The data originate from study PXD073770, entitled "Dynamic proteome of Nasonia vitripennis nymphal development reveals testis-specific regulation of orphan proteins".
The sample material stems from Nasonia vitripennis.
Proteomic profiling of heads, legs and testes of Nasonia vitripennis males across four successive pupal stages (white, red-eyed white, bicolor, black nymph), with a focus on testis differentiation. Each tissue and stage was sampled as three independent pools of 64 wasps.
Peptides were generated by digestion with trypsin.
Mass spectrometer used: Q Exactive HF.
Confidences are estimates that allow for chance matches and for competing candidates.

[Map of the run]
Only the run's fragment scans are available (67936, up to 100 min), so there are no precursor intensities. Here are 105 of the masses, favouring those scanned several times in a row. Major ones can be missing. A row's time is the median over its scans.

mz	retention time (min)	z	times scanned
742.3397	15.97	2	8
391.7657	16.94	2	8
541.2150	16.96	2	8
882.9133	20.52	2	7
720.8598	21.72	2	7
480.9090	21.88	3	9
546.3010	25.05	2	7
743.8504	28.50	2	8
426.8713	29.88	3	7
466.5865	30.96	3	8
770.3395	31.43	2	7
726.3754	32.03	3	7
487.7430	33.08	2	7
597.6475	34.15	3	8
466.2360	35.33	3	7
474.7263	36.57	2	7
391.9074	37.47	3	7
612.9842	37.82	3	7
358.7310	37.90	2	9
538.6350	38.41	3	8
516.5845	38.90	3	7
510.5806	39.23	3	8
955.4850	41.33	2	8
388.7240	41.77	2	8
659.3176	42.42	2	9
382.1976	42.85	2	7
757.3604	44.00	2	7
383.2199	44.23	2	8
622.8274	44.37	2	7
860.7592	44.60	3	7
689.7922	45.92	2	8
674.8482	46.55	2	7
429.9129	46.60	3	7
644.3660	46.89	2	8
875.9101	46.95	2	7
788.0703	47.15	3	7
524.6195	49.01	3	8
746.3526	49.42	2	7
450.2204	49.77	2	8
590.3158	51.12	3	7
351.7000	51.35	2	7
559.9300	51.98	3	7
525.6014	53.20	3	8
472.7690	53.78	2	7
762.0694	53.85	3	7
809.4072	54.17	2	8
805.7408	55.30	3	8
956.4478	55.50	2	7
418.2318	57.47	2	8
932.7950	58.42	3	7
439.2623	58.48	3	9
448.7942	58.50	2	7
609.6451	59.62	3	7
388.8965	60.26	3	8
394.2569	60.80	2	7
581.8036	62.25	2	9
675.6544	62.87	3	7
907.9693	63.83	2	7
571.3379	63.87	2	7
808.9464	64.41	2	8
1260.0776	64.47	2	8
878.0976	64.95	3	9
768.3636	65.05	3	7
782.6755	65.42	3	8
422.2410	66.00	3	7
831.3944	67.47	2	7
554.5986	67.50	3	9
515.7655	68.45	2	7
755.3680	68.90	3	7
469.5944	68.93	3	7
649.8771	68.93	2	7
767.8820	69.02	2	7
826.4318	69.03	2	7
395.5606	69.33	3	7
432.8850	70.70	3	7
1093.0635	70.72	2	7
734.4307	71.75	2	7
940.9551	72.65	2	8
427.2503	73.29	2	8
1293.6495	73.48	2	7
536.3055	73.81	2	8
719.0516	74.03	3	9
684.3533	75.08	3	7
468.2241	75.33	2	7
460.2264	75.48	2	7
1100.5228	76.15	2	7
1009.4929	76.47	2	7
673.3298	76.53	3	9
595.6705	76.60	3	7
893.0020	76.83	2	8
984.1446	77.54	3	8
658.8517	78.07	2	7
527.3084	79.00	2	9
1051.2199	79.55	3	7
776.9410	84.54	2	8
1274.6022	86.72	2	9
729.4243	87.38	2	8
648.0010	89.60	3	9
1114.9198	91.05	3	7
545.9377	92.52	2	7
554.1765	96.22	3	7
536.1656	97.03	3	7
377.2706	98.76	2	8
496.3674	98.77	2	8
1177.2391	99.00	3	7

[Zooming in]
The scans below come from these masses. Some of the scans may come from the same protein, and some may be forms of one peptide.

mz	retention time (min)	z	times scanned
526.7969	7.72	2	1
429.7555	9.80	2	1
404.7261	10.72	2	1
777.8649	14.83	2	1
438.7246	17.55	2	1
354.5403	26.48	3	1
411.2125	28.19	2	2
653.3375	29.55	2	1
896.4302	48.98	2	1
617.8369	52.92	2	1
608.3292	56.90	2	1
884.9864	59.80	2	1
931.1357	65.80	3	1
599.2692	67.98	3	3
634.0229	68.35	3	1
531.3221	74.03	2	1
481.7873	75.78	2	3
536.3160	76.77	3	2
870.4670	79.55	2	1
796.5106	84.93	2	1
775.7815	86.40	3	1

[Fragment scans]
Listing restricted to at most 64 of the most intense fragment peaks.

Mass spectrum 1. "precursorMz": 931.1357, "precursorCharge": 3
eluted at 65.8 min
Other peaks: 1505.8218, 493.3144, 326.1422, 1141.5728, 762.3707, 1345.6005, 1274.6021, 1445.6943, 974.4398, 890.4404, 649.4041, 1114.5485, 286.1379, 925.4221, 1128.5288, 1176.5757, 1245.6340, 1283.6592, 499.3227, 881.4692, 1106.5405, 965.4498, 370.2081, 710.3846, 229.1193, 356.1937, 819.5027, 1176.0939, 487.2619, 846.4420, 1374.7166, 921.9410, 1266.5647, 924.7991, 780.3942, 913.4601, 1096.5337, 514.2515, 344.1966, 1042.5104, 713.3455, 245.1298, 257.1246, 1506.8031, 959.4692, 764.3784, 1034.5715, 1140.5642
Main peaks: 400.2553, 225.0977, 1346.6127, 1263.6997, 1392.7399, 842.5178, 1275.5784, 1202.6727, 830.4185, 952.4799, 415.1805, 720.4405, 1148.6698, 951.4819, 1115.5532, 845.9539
Labelled peaks: 400.2553 [y4], 499.3227 [y5 +V], 842.5178 [y8 +PFV], 1141.5728 [y21^2], 225.0977 [b2 +SH], 326.1422 [b3 +T], 780.3942 [b8], 514.2515 [b10-H2O^2], 344.1966 [internal-VPF]
Putative peptide: SHTLAAQAHQTGHFTDM[Oxidation]VPFVVPGVK
Probability: 40%

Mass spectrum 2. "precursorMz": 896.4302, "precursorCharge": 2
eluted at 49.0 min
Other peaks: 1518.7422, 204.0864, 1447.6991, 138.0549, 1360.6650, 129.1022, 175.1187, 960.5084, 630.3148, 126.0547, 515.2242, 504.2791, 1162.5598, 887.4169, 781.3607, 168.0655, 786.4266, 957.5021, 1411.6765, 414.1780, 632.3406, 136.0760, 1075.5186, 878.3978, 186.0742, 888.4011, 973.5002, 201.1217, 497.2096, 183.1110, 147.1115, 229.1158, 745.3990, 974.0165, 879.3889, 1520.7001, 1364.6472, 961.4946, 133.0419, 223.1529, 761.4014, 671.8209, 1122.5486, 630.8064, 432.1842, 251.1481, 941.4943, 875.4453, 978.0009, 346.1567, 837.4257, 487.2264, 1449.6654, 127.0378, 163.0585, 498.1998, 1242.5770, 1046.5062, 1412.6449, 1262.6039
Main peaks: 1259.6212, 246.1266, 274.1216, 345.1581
Labelled peaks: 175.1187 [y1 +R], 504.2791 [y4 +SIE], 632.3406 [y5 +Q], 960.5084 [y8 +SQL], 1162.5598 [y10 +SD], 1259.6212 [y11 +P], 630.3148 [y11^2], 1360.6650 [y12 +T], 1447.6991 [y13 +S], 1518.7422 [y14 +A], 274.1216 [b2 +C[Carbamidomethyl]I], 345.1581 [b3 +A], 414.1780 [b4-H2O], 515.2242 [b5-H2O], 133.0419 [a1], 246.1266 [a2], 887.4169 [precursor-H2O^2], 183.1110 [internal-SI-H2O], 201.1217 [internal-SI]
Putative peptide: C[Carbamidomethyl]IASTPSDSQLQSIER
Probability: 99%

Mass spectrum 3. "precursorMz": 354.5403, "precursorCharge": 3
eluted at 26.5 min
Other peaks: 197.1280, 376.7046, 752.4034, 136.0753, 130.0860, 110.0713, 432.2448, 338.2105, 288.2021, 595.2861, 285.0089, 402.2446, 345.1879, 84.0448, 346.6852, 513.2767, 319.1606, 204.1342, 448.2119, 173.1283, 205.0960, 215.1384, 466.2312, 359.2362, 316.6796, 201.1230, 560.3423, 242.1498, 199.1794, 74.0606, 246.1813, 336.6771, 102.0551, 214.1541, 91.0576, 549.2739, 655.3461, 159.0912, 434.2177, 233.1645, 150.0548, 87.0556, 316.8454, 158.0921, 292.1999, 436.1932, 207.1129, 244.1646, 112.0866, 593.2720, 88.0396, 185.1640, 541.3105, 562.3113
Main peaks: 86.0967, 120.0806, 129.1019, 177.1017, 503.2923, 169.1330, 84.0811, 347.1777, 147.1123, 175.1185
Labelled peaks: 147.1123 [y1 +K], 74.0606 [y1^2], 204.1342 [y2 +G], 541.3105 [y5 +SHI], 655.3461 [y6 +N], 752.4034 [y7 +P], 376.7046 [y7^2], 316.8454 [y9^3 +PV], 129.1019 [y1-H2O], 130.0860 [y1-NH3], 292.1999 [b3-H2O], 503.2923 [b5-H2O], 436.1932 [internal-PNSH], 549.2739 [internal-PNSHI], 84.0811 [imm. K-NH3], 86.0967 [imm. L/I], 87.0556 [imm. N], 110.0713 [imm. H]
Putative peptide: IPVPNSHIGK
Probability: 99%

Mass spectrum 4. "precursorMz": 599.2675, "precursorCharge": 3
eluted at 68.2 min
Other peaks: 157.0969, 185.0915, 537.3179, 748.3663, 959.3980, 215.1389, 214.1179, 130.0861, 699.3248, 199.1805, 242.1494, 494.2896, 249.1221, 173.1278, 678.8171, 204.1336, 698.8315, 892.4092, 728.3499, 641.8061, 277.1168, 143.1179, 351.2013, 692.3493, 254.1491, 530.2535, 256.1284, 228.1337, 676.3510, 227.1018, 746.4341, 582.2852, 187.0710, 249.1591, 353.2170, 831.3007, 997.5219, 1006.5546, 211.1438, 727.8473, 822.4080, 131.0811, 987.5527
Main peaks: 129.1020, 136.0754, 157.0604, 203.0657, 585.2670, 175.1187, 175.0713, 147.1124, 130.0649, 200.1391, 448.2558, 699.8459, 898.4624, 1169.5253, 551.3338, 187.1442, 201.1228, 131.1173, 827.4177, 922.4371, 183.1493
Labelled peaks: nothing assigned
Putative peptide: unidentified

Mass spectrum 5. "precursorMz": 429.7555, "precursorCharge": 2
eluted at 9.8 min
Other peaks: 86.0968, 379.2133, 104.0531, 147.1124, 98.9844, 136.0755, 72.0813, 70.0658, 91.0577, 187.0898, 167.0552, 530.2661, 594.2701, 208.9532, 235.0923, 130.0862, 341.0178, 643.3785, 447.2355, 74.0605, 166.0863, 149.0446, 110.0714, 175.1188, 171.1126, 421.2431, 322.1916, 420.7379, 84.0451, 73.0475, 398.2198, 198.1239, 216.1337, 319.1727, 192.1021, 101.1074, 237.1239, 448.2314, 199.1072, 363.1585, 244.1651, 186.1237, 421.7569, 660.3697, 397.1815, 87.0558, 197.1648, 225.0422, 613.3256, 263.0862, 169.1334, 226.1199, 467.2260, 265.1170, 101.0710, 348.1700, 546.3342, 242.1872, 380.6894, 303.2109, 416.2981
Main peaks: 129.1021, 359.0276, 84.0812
Labelled peaks: 147.1124 [y1 +K], 643.3785 [y6], 322.1916 [y6^2], 216.1337 [b2 +KS], 129.1021 [y1-H2O], 130.0862 [y1-NH3], 198.1239 [b2-H2O], 199.1072 [b2-NH3], 101.1074 [a1], 421.2431 [precursor-NH3^2], 70.0658 [imm. P], 72.0813 [imm. V], 84.0812 [imm. K-NH3], 87.0558 [imm. N]
Putative peptide: KSPVSVNK
Probability: 90%

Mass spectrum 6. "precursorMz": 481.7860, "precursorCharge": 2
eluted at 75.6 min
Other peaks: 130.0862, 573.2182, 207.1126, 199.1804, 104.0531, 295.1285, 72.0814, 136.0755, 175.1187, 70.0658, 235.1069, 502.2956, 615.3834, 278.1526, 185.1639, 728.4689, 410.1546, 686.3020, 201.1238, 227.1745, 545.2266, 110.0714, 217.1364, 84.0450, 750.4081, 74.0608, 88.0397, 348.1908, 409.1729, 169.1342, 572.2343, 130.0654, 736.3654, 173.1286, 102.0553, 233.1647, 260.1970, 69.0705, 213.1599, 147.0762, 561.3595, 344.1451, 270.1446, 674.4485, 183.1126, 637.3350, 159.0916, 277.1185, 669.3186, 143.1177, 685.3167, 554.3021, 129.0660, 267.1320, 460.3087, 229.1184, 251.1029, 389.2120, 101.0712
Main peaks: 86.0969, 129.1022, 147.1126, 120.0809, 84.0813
Labelled peaks: 147.1126 [y1 +K], 389.2120 [y3 +QN], 502.2956 [y4 +L], 615.3834 [y5 +I], 728.4689 [y6 +I], 235.1069 [b2 +FS], 348.1908 [b3 +I], 129.1022 [y1-H2O], 130.0862 [y1-NH3], 207.1126 [a2], 173.1286 [internal-SI-CO], 183.1126 [internal-SI-H2O], 199.1804 [internal-II-CO], 201.1238 [internal-SI], 227.1745 [internal-II], 84.0450 [imm. Q-NH3], 84.0813 [imm. K-NH3], 86.0969 [imm. L/I], 101.0712 [imm. Q], 120.0809 [imm. F]
Putative peptide: FSIILQNK
Probability: 55%
Also possible: SFLILVDR (10%)
The evidence is split between these peptides.

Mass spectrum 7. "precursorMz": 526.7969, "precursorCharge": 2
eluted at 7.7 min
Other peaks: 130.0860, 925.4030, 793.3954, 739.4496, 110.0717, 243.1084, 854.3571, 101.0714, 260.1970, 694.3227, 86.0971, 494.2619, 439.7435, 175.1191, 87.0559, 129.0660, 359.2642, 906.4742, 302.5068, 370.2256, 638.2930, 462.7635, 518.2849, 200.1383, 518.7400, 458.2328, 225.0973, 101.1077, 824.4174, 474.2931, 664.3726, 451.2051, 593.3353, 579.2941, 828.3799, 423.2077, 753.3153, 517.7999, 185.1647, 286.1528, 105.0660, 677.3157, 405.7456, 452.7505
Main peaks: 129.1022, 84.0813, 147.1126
Labelled peaks: 147.1126 [y1 +K], 260.1970 [y2 +L], 359.2642 [y3 +V], 474.2931 [y4 +D], 739.4496 [y6 +HK], 370.2256 [y6^2], 405.7456 [y7^2 +A], 462.7635 [y8^2 +N], 129.0660 [b2 +GA], 243.1084 [b3 +N], 451.2051 [b5 +AH], 579.2941 [b6 +K], 694.3227 [b7 +D], 793.3954 [b8 +V], 906.4742 [b9 +L], 129.1022 [y1-H2O], 130.0860 [y1-NH3], 225.0973 [b3-H2O], 101.0714 [a2], 423.2077 [a5], 518.2849 [precursor-NH3^2], 84.0813 [imm. K-NH3], 86.0971 [imm. L/I], 87.0559 [imm. N], 101.1077 [imm. K], 110.0717 [imm. H]
Putative peptide: GANAHKDVLK
Probability: 99%

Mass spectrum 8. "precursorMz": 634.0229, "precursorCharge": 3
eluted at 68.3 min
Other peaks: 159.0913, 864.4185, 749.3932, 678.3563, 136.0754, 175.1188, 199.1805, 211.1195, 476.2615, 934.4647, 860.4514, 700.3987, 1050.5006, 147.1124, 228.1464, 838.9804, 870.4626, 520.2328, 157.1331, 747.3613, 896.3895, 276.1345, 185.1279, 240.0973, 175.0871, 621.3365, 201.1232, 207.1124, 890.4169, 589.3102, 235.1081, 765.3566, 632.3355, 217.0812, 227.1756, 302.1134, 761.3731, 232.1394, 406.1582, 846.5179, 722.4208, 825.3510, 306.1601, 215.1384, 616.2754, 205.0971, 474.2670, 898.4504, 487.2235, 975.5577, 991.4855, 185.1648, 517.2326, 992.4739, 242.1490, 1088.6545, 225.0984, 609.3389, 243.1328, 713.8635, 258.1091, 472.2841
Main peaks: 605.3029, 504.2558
Labelled peaks: 147.1124 [y1 +K], 700.3987 [y6], 975.5577 [y8 +FK], 1088.6545 [y9 +L], 258.1091 [b2 +EQ], 240.0973 [b2-H2O]
Putative peptide: EQQELALLFKPVQTQK
Probability: 90%
Likely also present: MHQEDLAALEQLTEDR (3+), giving 175.1188 [y1], 520.2328 [y4], 825.3510 [b7], 890.4169 [y7], 896.3895 [b8]

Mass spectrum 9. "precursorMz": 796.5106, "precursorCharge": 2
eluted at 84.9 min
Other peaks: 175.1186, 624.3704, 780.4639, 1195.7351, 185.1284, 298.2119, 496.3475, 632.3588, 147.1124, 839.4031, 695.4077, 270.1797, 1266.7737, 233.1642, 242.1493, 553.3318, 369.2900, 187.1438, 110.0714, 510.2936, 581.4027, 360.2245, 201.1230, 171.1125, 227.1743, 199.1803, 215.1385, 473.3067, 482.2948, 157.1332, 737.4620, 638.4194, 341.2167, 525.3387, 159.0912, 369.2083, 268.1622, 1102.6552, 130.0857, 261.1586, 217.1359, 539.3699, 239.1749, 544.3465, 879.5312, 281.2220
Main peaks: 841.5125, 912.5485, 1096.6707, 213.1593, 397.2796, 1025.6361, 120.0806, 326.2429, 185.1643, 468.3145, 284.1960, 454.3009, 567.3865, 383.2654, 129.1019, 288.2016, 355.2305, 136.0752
Labelled peaks: 147.1124 [y1 +K], 360.2245 [y4 +AAA], 473.3067 [y5 +L], 544.3465 [y6 +A], 841.5125 [y9 +PSL], 912.5485 [y10 +A], 1025.6361 [y11 +I], 1096.6707 [y12 +A], 1195.7351 [y13 +V], 1266.7737 [y14 +A], 213.1593 [b2 +VL], 326.2429 [b3 +I], 397.2796 [b4 +A], 496.3475 [b5 +V], 567.3865 [b6 +A], 129.1019 [y1-H2O], 130.0857 [y1-NH3], 201.1230 [y2-NH3], 185.1643 [a2], 157.1332 [internal-IA-CO], 171.1125 [internal-AV], 185.1284 [internal-IA], 199.1803 [internal-LI-CO], 227.1743 [internal-LI], 242.1493 [internal-AVA], 284.1960 [internal-IAV], 298.2119 [internal-LIA], 355.2305 [internal-IAVA], 482.2948 [internal-PSLAL], 553.3318 [internal-PSLALA]
Putative peptide: VLIAVAIAPSLALAAAK
Probability: 99%

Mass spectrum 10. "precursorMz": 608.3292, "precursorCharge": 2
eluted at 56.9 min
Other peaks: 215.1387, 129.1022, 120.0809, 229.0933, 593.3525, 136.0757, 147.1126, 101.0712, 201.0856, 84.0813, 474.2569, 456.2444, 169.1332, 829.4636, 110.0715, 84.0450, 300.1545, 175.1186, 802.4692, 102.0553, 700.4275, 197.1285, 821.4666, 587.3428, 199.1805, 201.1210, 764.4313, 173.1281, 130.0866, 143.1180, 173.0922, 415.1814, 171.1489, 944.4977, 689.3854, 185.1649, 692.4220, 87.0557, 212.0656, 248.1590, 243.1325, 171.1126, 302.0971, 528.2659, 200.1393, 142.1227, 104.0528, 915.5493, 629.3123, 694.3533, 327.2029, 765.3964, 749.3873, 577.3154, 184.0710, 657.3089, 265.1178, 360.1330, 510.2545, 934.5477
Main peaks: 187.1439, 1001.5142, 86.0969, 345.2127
Labelled peaks: 147.1126 [y1 +K], 248.1590 [y2 +T], 345.2127 [y3 +P], 474.2569 [y4 +E], 587.3428 [y5 +L], 700.4275 [y6 +L], 829.4636 [y7 +E], 944.4977 [y8 +D], 1001.5142 [y9 +G], 215.1387 [b2 +TI], 629.3123 [b6], 129.1022 [y1-H2O], 130.0866 [y1-NH3], 327.2029 [y3-H2O], 456.2444 [y4-H2O], 197.1285 [b2-H2O], 187.1439 [a2], 143.1180 [internal-IG-CO], 171.1126 [internal-IG], 243.1325 [internal-EL], 302.0971 [internal-GDE], 415.1814 [internal-IGDE], 84.0450 [imm. E-H2O], 84.0813 [imm. K-NH3], 86.0969 [imm. L/I], 102.0553 [imm. E]
Putative peptide: TIGDELLEPTK
Probability: 99%
Likely also present: AEVILTLQEAK (2+), giving 201.0856 [b2], 300.1545 [b3], 689.3854 [y6], 802.4692 [y7], 915.5493 [y8]

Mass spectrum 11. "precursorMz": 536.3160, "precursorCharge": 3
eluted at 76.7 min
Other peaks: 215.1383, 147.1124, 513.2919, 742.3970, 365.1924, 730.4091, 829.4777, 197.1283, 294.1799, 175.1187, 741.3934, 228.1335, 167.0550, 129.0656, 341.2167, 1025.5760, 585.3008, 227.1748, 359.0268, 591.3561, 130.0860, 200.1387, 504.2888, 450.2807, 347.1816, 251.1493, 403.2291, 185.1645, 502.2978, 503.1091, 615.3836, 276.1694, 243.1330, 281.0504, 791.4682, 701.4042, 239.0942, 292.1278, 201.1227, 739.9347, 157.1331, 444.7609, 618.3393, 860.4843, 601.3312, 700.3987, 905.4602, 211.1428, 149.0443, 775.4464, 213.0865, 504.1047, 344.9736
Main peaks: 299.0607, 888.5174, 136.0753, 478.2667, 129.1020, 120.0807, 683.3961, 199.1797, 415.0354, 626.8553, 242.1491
Labelled peaks: 147.1124 [y1 +K], 294.1799 [y2 +F], 478.2667 [y4 +PS], 791.4682 [y7 +SLL], 888.5174 [y8 +P], 444.7609 [y8^2], 1025.5760 [y9 +H], 513.2919 [y9^2], 626.8553 [y11^2 +NI], 683.3961 [y12^2 +I], 739.9347 [y13^2 +L], 129.0656 [b2 +GA], 242.1491 [b3 +L], 129.1020 [y1-H2O], 130.0860 [y1-NH3], 504.2888 [y9-H2O^2], 618.3393 [y11-NH3^2], 701.4042 [b7-H2O], 341.2167 [internal-LIN], 365.1924 [internal-NIH], 120.0807 [imm. F]
Putative peptide: GALINIHPSLLPSFK
Probability: 99%
Likely also present: FKIPDVYGVYQFK (3+), giving 276.1694 [b2], 585.3008 [y4], 601.3312 [b5], 700.3987 [b6], 741.3934 [y6]

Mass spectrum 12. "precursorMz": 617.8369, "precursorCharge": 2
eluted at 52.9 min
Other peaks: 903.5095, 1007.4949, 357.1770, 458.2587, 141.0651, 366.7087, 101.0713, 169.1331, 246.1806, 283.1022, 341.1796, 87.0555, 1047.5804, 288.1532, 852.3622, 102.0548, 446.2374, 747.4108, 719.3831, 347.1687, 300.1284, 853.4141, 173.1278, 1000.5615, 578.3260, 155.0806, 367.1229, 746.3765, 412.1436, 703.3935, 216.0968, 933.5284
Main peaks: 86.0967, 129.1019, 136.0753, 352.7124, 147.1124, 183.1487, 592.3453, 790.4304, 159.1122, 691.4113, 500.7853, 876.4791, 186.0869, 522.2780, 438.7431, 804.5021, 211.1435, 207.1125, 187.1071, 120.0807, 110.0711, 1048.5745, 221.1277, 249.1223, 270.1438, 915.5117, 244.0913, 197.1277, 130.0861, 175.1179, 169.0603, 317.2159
Labelled peaks: 147.1124 [y1 +K], 876.4791 [y8], 438.7431 [y8^2], 187.1071 [b2 +SV], 288.1532 [b3 +T], 129.1019 [y1-H2O], 130.0861 [y1-NH3], 270.1438 [b3-H2O], 341.1796 [b4-H2O], 159.1122 [a2], 357.1770 [internal-TAPS], 86.0967 [imm. L/I], 102.0548 [imm. E], 120.0807 [imm. F]
Putative peptide: SVTAPSGVIFEK
Probability: 90%
Likely also present: ANNELVFQAVK (2+), giving 186.0869 [b2], 246.1806 [y2], 300.1284 [b3], 317.2159 [y3], 592.3453 [y5], 691.4113 [y6], 1047.5804 [y9]

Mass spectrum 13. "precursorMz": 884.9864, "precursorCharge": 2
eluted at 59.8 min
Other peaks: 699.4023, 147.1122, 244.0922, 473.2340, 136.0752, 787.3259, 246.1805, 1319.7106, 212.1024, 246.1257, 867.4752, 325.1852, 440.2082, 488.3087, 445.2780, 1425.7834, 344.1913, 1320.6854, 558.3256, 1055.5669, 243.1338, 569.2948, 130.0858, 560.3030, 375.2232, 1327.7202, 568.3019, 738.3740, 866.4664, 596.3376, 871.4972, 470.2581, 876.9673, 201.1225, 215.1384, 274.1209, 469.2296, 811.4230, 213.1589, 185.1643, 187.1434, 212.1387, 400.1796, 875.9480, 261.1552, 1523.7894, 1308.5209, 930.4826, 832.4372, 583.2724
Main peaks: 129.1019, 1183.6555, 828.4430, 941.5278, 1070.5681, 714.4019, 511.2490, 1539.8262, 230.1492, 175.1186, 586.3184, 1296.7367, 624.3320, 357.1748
Labelled peaks: 147.1122 [y1 +K], 246.1805 [y2 +V], 375.2232 [y3 +E], 488.3087 [y4 +I], 714.4019 [y6 +PE], 1070.5681 [y9 +EIN], 1183.6555 [y10 +L], 1296.7367 [y11 +I], 1425.7834 [y12 +E], 1539.8262 [y13 +N], 230.1492 [b2 +TK], 344.1913 [b3 +N], 473.2340 [b4 +E], 586.3184 [b5 +I], 699.4023 [b6 +L], 828.4430 [b7 +E], 941.5278 [b8 +I], 1055.5669 [b9 +N], 1523.7894 [b13], 129.1019 [y1-H2O], 130.0858 [y1-NH3], 212.1387 [b2-H2O], 568.3019 [b5-H2O], 569.2948 [b5-NH3], 811.4230 [b7-NH3], 558.3256 [a5], 212.1024 [internal-NP], 215.1384 [internal-EI-CO], 243.1338 [internal-EI], 244.0922 [internal-NE], 325.1852 [internal-INP], 357.1748 [internal-NEI], 469.2296 [internal-PEIE], 470.2581 [internal-NEIL]
Putative peptide: TKNEILEINPEIEVK
Probability: 99%

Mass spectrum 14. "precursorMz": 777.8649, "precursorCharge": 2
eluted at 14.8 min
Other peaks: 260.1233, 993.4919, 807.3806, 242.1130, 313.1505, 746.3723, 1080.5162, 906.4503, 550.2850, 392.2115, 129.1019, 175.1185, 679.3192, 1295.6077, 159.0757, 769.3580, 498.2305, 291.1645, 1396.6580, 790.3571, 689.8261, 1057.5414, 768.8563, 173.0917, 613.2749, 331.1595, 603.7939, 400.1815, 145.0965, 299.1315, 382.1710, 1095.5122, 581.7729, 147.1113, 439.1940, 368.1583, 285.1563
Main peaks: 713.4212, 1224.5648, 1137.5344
Labelled peaks: 147.1113 [y1 +K], 291.1645 [y3 +GS], 392.2115 [y4 +T], 550.2850 [y6 +SA], 679.3192 [y7 +E], 807.3806 [y8 +Q], 906.4503 [y9 +V], 993.4919 [y10 +S], 1080.5162 [y11 +S], 1137.5344 [y12 +G], 1224.5648 [y13 +S], 1295.6077 [y14 +A], 1396.6580 [y15 +T], 159.0757 [b2 +SA], 260.1233 [b3 +T], 331.1595 [b4 +A], 129.1019 [y1-H2O], 790.3571 [y8-NH3], 689.8261 [y15-H2O^2], 242.1130 [b3-H2O], 313.1505 [b4-H2O], 400.1815 [b5-H2O], 768.8563 [precursor-H2O^2], 769.3580 [precursor-NH3^2], 145.0965 [internal-AT-CO], 173.0917 [internal-AT]
Putative peptide: SATASGSSVQESATGSK
Probability: 99%

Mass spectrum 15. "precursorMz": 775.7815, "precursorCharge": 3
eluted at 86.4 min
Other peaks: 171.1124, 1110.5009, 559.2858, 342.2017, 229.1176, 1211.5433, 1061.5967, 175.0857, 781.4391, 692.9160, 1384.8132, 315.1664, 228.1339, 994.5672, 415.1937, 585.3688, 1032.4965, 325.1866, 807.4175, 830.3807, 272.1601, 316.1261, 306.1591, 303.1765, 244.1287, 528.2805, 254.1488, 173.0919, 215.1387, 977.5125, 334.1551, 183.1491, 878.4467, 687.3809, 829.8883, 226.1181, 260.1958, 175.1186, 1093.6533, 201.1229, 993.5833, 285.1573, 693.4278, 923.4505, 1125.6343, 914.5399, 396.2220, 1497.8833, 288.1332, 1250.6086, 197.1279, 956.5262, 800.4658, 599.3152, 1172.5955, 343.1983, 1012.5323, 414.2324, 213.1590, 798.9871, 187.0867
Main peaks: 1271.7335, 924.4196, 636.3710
Labelled peaks: 260.1958 [y2 +LK], 585.3688 [y5 +PVE], 914.5399 [y8 +NSK], 1061.5967 [y9 +F], 1271.7335 [y11 +PI], 636.3710 [y11^2], 1384.8132 [y12 +L], 692.9160 [y12^2], 1497.8833 [y13 +L], 798.9871 [y14^2 +V], 171.1124 [b2 +VA], 272.1601 [b3 +T], 343.1983 [b4 +A], 414.2324 [b5 +A], 254.1488 [b3-H2O], 325.1866 [b4-H2O], 396.2220 [b5-H2O], 226.1181 [internal-ATA-H2O], 244.1287 [internal-ATA], 315.1664 [internal-ATAA], 342.2017 [internal-EVL], 415.1937 [internal-WEV], 528.2805 [internal-WEVL], 559.2858 [internal-PIFNS], 687.3809 [internal-PIFNSK]
Putative peptide: VATAAWEVLLPIFNSKPVELK
Probability: 99%

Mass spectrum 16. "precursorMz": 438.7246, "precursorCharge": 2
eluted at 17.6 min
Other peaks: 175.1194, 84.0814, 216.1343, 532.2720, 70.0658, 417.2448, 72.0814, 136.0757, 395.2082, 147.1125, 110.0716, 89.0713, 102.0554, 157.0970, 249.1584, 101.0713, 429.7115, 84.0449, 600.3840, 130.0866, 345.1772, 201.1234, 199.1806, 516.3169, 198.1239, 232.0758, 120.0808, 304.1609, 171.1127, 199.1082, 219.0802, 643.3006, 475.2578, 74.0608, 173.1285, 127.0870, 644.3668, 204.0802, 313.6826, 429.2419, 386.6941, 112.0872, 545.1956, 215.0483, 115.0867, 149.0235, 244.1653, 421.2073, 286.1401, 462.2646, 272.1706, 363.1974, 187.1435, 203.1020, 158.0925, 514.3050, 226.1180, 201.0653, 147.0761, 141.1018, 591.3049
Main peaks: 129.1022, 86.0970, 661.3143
Labelled peaks: 175.1194 [y1 +R], 363.1974 [y3 +TS], 462.2646 [y4 +V], 591.3049 [y5 +E], 157.0970 [b2 +GV], 286.1401 [b3 +E], 158.0925 [y1-NH3], 129.1022 [a2], 429.7115 [precursor-H2O^2], 72.0814 [imm. V], 74.0608 [imm. T], 84.0449 [imm. E-H2O], 102.0554 [imm. E], 112.0872 [imm. R-NH3]
Putative peptide: GVEEVTSR
Probability: 75%

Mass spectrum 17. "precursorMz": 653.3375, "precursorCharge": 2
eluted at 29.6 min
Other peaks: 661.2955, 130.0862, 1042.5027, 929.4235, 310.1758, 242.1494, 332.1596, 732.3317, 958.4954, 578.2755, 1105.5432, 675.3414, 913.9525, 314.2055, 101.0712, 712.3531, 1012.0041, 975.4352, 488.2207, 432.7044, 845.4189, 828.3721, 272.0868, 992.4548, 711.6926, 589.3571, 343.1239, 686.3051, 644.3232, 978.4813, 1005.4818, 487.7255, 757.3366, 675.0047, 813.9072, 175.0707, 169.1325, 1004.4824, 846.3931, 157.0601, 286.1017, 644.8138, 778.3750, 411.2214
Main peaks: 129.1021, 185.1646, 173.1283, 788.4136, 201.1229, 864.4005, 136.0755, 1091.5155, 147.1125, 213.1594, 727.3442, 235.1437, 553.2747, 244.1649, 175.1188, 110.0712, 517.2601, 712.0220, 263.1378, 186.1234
Labelled peaks: 147.1125 [y1 +K], 310.1758 [y2 +Y], 411.2214 [y3 +T], 727.3442 [y6 +GQM], 864.4005 [y7 +H], 432.7044 [y7^2], 992.4548 [y8 +Q], 1105.5432 [y9 +L], 553.2747 [y9^2], 201.1229 [b2 +SI], 314.2055 [b3 +L], 129.1021 [y1-H2O], 130.0862 [y1-NH3], 846.3931 [y7-H2O], 975.4352 [y8-NH3], 487.7255 [y8-H2O^2], 488.2207 [y8-NH3^2], 978.4813 [b9-H2O], 173.1283 [a2], 644.3232 [precursor-H2O^2], 644.8138 [precursor-NH3^2], 101.0712 [imm. Q], 110.0712 [imm. H], 136.0755 [imm. Y]
Putative peptide: SILQHGQMTYK
Probability: 99%

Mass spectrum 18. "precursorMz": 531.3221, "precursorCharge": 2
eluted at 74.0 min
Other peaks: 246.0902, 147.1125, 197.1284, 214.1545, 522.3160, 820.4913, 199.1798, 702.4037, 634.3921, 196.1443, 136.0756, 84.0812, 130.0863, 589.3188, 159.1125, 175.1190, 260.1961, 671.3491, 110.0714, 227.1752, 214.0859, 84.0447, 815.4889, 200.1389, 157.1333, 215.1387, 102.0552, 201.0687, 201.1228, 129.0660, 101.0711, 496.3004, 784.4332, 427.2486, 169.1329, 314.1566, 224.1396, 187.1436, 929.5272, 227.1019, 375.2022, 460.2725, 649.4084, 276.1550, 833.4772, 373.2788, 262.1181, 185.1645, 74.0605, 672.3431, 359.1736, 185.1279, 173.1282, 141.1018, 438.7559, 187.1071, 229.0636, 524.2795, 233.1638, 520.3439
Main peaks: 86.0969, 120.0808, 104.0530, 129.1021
Labelled peaks: 147.1125 [y1 +K], 260.1961 [y2 +L], 373.2788 [y3 +L], 520.3439 [y4 +F], 634.3921 [y5 +N], 820.4913 [y7 +SV], 129.1021 [y1-H2O], 130.0863 [y1-NH3], 224.1396 [b2-H2O], 524.2795 [b5-H2O], 671.3491 [b6-H2O], 784.4332 [b7-H2O], 101.0711 [a1], 214.1545 [a2], 522.3160 [precursor-H2O^2], 159.1125 [internal-SV-CO], 173.1282 [internal-IS-CO], 187.1071 [internal-SV], 199.1798 [internal-LL-CO], 201.1228 [internal-IS], 227.1752 [internal-LL], 262.1181 [internal-NF], 375.2022 [internal-NFL], 84.0447 [imm. Q-NH3], 84.0812 [imm. K-NH3], 86.0969 [imm. L/I], 120.0808 [imm. F]
Putative peptide: QISVNFLLK
Probability: 99%

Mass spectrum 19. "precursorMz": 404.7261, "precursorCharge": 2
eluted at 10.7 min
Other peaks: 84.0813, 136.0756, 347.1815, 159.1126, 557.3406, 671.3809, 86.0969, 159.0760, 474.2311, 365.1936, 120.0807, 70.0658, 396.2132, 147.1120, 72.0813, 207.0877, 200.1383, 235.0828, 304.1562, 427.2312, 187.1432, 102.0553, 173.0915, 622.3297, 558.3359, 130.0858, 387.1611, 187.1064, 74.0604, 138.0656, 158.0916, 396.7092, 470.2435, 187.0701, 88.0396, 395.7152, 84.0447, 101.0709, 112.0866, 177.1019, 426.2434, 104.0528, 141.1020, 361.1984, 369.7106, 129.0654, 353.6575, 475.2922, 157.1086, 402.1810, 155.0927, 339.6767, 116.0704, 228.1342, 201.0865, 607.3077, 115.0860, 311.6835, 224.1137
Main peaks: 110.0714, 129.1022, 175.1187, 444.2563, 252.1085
Labelled peaks: 175.1187 [y1 +R], 444.2563 [y4 +PTA], 557.3406 [y5 +I], 671.3809 [y6 +N], 252.1085 [b2 +HN], 365.1936 [b3 +I], 157.1086 [y1-H2O], 158.0916 [y1-NH3], 426.2434 [y4-H2O], 427.2312 [y4-NH3], 235.0828 [b2-NH3], 347.1815 [b3-H2O], 224.1137 [a2], 395.7152 [precursor-H2O^2], 396.2132 [precursor-NH3^2], 173.0915 [internal-TA], 200.1383 [internal-NI-CO], 228.1342 [internal-NI], 70.0658 [imm. P], 74.0604 [imm. T], 86.0969 [imm. L/I], 110.0714 [imm. H], 112.0866 [imm. R-NH3]
Putative peptide: HNIPTAR
Probability: 95%

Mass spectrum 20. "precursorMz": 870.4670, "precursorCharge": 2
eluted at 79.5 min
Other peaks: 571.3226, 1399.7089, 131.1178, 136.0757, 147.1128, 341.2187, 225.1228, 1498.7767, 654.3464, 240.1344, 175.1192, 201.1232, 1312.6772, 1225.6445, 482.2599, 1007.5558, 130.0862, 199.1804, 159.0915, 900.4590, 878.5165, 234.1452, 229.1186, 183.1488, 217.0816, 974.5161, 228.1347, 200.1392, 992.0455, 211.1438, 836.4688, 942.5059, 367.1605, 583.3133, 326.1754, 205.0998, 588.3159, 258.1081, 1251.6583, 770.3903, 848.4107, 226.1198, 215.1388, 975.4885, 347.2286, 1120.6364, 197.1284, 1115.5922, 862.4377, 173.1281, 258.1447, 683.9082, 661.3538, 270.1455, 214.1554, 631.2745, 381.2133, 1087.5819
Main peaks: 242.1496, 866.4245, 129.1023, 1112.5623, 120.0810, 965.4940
Labelled peaks: 147.1128 [y1 +K], 381.2133 [y3 +YA], 482.2599 [y4 +T], 583.3133 [y5 +T], 654.3464 [y6 +A], 866.4245 [y8 +PD], 965.4940 [y9 +V], 1112.5623 [y10 +F], 1225.6445 [y11 +L], 1312.6772 [y12 +S], 1399.7089 [y13 +S], 1498.7767 [y14 +V], 242.1496 [b2 +LQ], 341.2187 [b3 +V], 129.1023 [y1-H2O], 130.0862 [y1-NH3], 200.1392 [y2-H2O], 201.1232 [y2-NH3], 848.4107 [y8-H2O], 225.1228 [b2-NH3], 214.1554 [a2], 197.1284 [internal-VP], 228.1347 [internal-QV], 120.0810 [imm. F], 136.0757 [imm. Y]
Putative peptide: LQVSSLFVPDATTYAK
Probability: 99%

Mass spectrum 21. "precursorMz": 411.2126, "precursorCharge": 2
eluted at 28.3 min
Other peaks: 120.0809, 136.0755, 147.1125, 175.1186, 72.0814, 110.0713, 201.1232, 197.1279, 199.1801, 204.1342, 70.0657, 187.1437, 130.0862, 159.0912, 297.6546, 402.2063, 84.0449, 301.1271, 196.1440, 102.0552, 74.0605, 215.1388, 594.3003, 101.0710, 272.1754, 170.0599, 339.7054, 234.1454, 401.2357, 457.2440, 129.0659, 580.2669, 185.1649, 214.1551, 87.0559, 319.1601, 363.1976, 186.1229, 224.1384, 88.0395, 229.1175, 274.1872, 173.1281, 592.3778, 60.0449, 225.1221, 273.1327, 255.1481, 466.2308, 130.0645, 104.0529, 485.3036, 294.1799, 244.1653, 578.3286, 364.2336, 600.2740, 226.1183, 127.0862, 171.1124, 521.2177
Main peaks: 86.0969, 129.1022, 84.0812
Labelled peaks: 147.1125 [y1 +K], 204.1342 [y2 +G], 319.1601 [y3 +D], 466.2308 [y4 +F], 580.2669 [y5 +N], 129.1022 [y1-H2O], 130.0862 [y1-NH3], 186.1229 [y2-H2O], 224.1384 [b2-H2O], 225.1221 [b2-NH3], 600.2740 [b5-H2O], 101.0710 [a1], 214.1551 [a2], 402.2063 [precursor-H2O^2], 84.0449 [imm. Q-NH3], 84.0812 [imm. K-NH3], 86.0969 [imm. L/I], 87.0559 [imm. N], 88.0395 [imm. D], 120.0809 [imm. F]
Putative peptide: QINFDGK
Probability: 99%

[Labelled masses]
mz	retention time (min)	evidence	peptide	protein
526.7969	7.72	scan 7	GANAHKDVLK	Trifunctional purine biosynthetic protein adenosine-3 (A0A7M7G3M4)
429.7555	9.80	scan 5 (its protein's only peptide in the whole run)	KSPVSVNK	Uncharacterized protein (A0A7M7GHF5) (rests on one peptide)
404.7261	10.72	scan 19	HNIPTAR	Trifunctional purine biosynthetic protein adenosine-3 (A0A7M7G3M4)
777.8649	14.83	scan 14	SATASGSSVQESATGSK	RING-type E3 ubiquitin transferase (A0A7M7G780)
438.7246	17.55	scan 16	GVEEVTSR (uncertain)	Trifunctional purine biosynthetic protein adenosine-3 (A0A7M7G3M4), if the peptide is right
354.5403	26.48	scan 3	IPVPNSHIGK	Hormone-sensitive lipase (A0A7M7QJ93)
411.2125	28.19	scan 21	QINFDGK	Trifunctional purine biosynthetic protein adenosine-3 (A0A7M7G3M4)
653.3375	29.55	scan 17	SILQHGQMTYK	Trifunctional purine biosynthetic protein adenosine-3 (A0A7M7G3M4)
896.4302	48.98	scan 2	C[Carbamidomethyl]IASTPSDSQLQSIER	RING-type E3 ubiquitin transferase (A0A7M7G780)
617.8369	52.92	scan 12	SVTAPSGVIFEK	Protoporphyrinogen oxidase (A0A7M7G8J7)
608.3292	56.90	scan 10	TIGDELLEPTK	Trifunctional purine biosynthetic protein adenosine-3 (A0A7M7G3M4)
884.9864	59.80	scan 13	TKNEILEINPEIEVK	Inactive hydroxysteroid dehydrogenase-like protein 1 (A0A7M7LS62)
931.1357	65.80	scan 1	SHTLAAQAHQTGHFTDM[Oxidation]VPFVVPGVK (only a guess)	-
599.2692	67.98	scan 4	no label	-
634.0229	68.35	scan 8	EQQELALLFKPVQTQK	C3H1-type domain-containing protein (A0A7M7G8D9)
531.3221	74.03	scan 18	QISVNFLLK	Protoporphyrinogen oxidase (A0A7M7G8J7)
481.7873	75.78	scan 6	FSIILQNK (uncertain)	-
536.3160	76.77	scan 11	GALINIHPSLLPSFK	Trifunctional purine biosynthetic protein adenosine-3 (A0A7M7G3M4)
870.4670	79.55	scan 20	LQVSSLFVPDATTYAK	Inactive hydroxysteroid dehydrogenase-like protein 1 (A0A7M7LS62)
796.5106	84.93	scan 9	VLIAVAIAPSLALAAAK	Trifunctional purine biosynthetic protein adenosine-3 (A0A7M7G3M4)
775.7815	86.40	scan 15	VATAAWEVLLPIFNSKPVELK	Inactive hydroxysteroid dehydrogenase-like protein 1 (A0A7M7LS62)

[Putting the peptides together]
- Scans 2 and 14: 2 peptides of RING-type E3 ubiquitin transferase (100122483, A0A7M7G780). These scans cover residues 316-331 and 392-408 of its 545 residues.
- Scans 7, 9, 10, 11, 17, 19 and 21: 7 peptides of Trifunctional purine biosynthetic protein adenosine-3 (A0A7M7G3M4). These scans cover residues 119-125, 390-406, 413-419, 433-443, 655-665 and 911-935 of its 1010 residues. Scan 16 may belong here too.
- Scans 12 and 18: 2 peptides of Protoporphyrinogen oxidase (100122823, A0A7M7G8J7). These scans cover residues 42-53 and 174-182 of its 474 residues.
- Scans 13, 15 and 20: 3 peptides of Inactive hydroxysteroid dehydrogenase-like protein 1 (103317903, A0A7M7LS62). These scans cover residues 26-46, 90-104 and 246-261 of its 315 residues.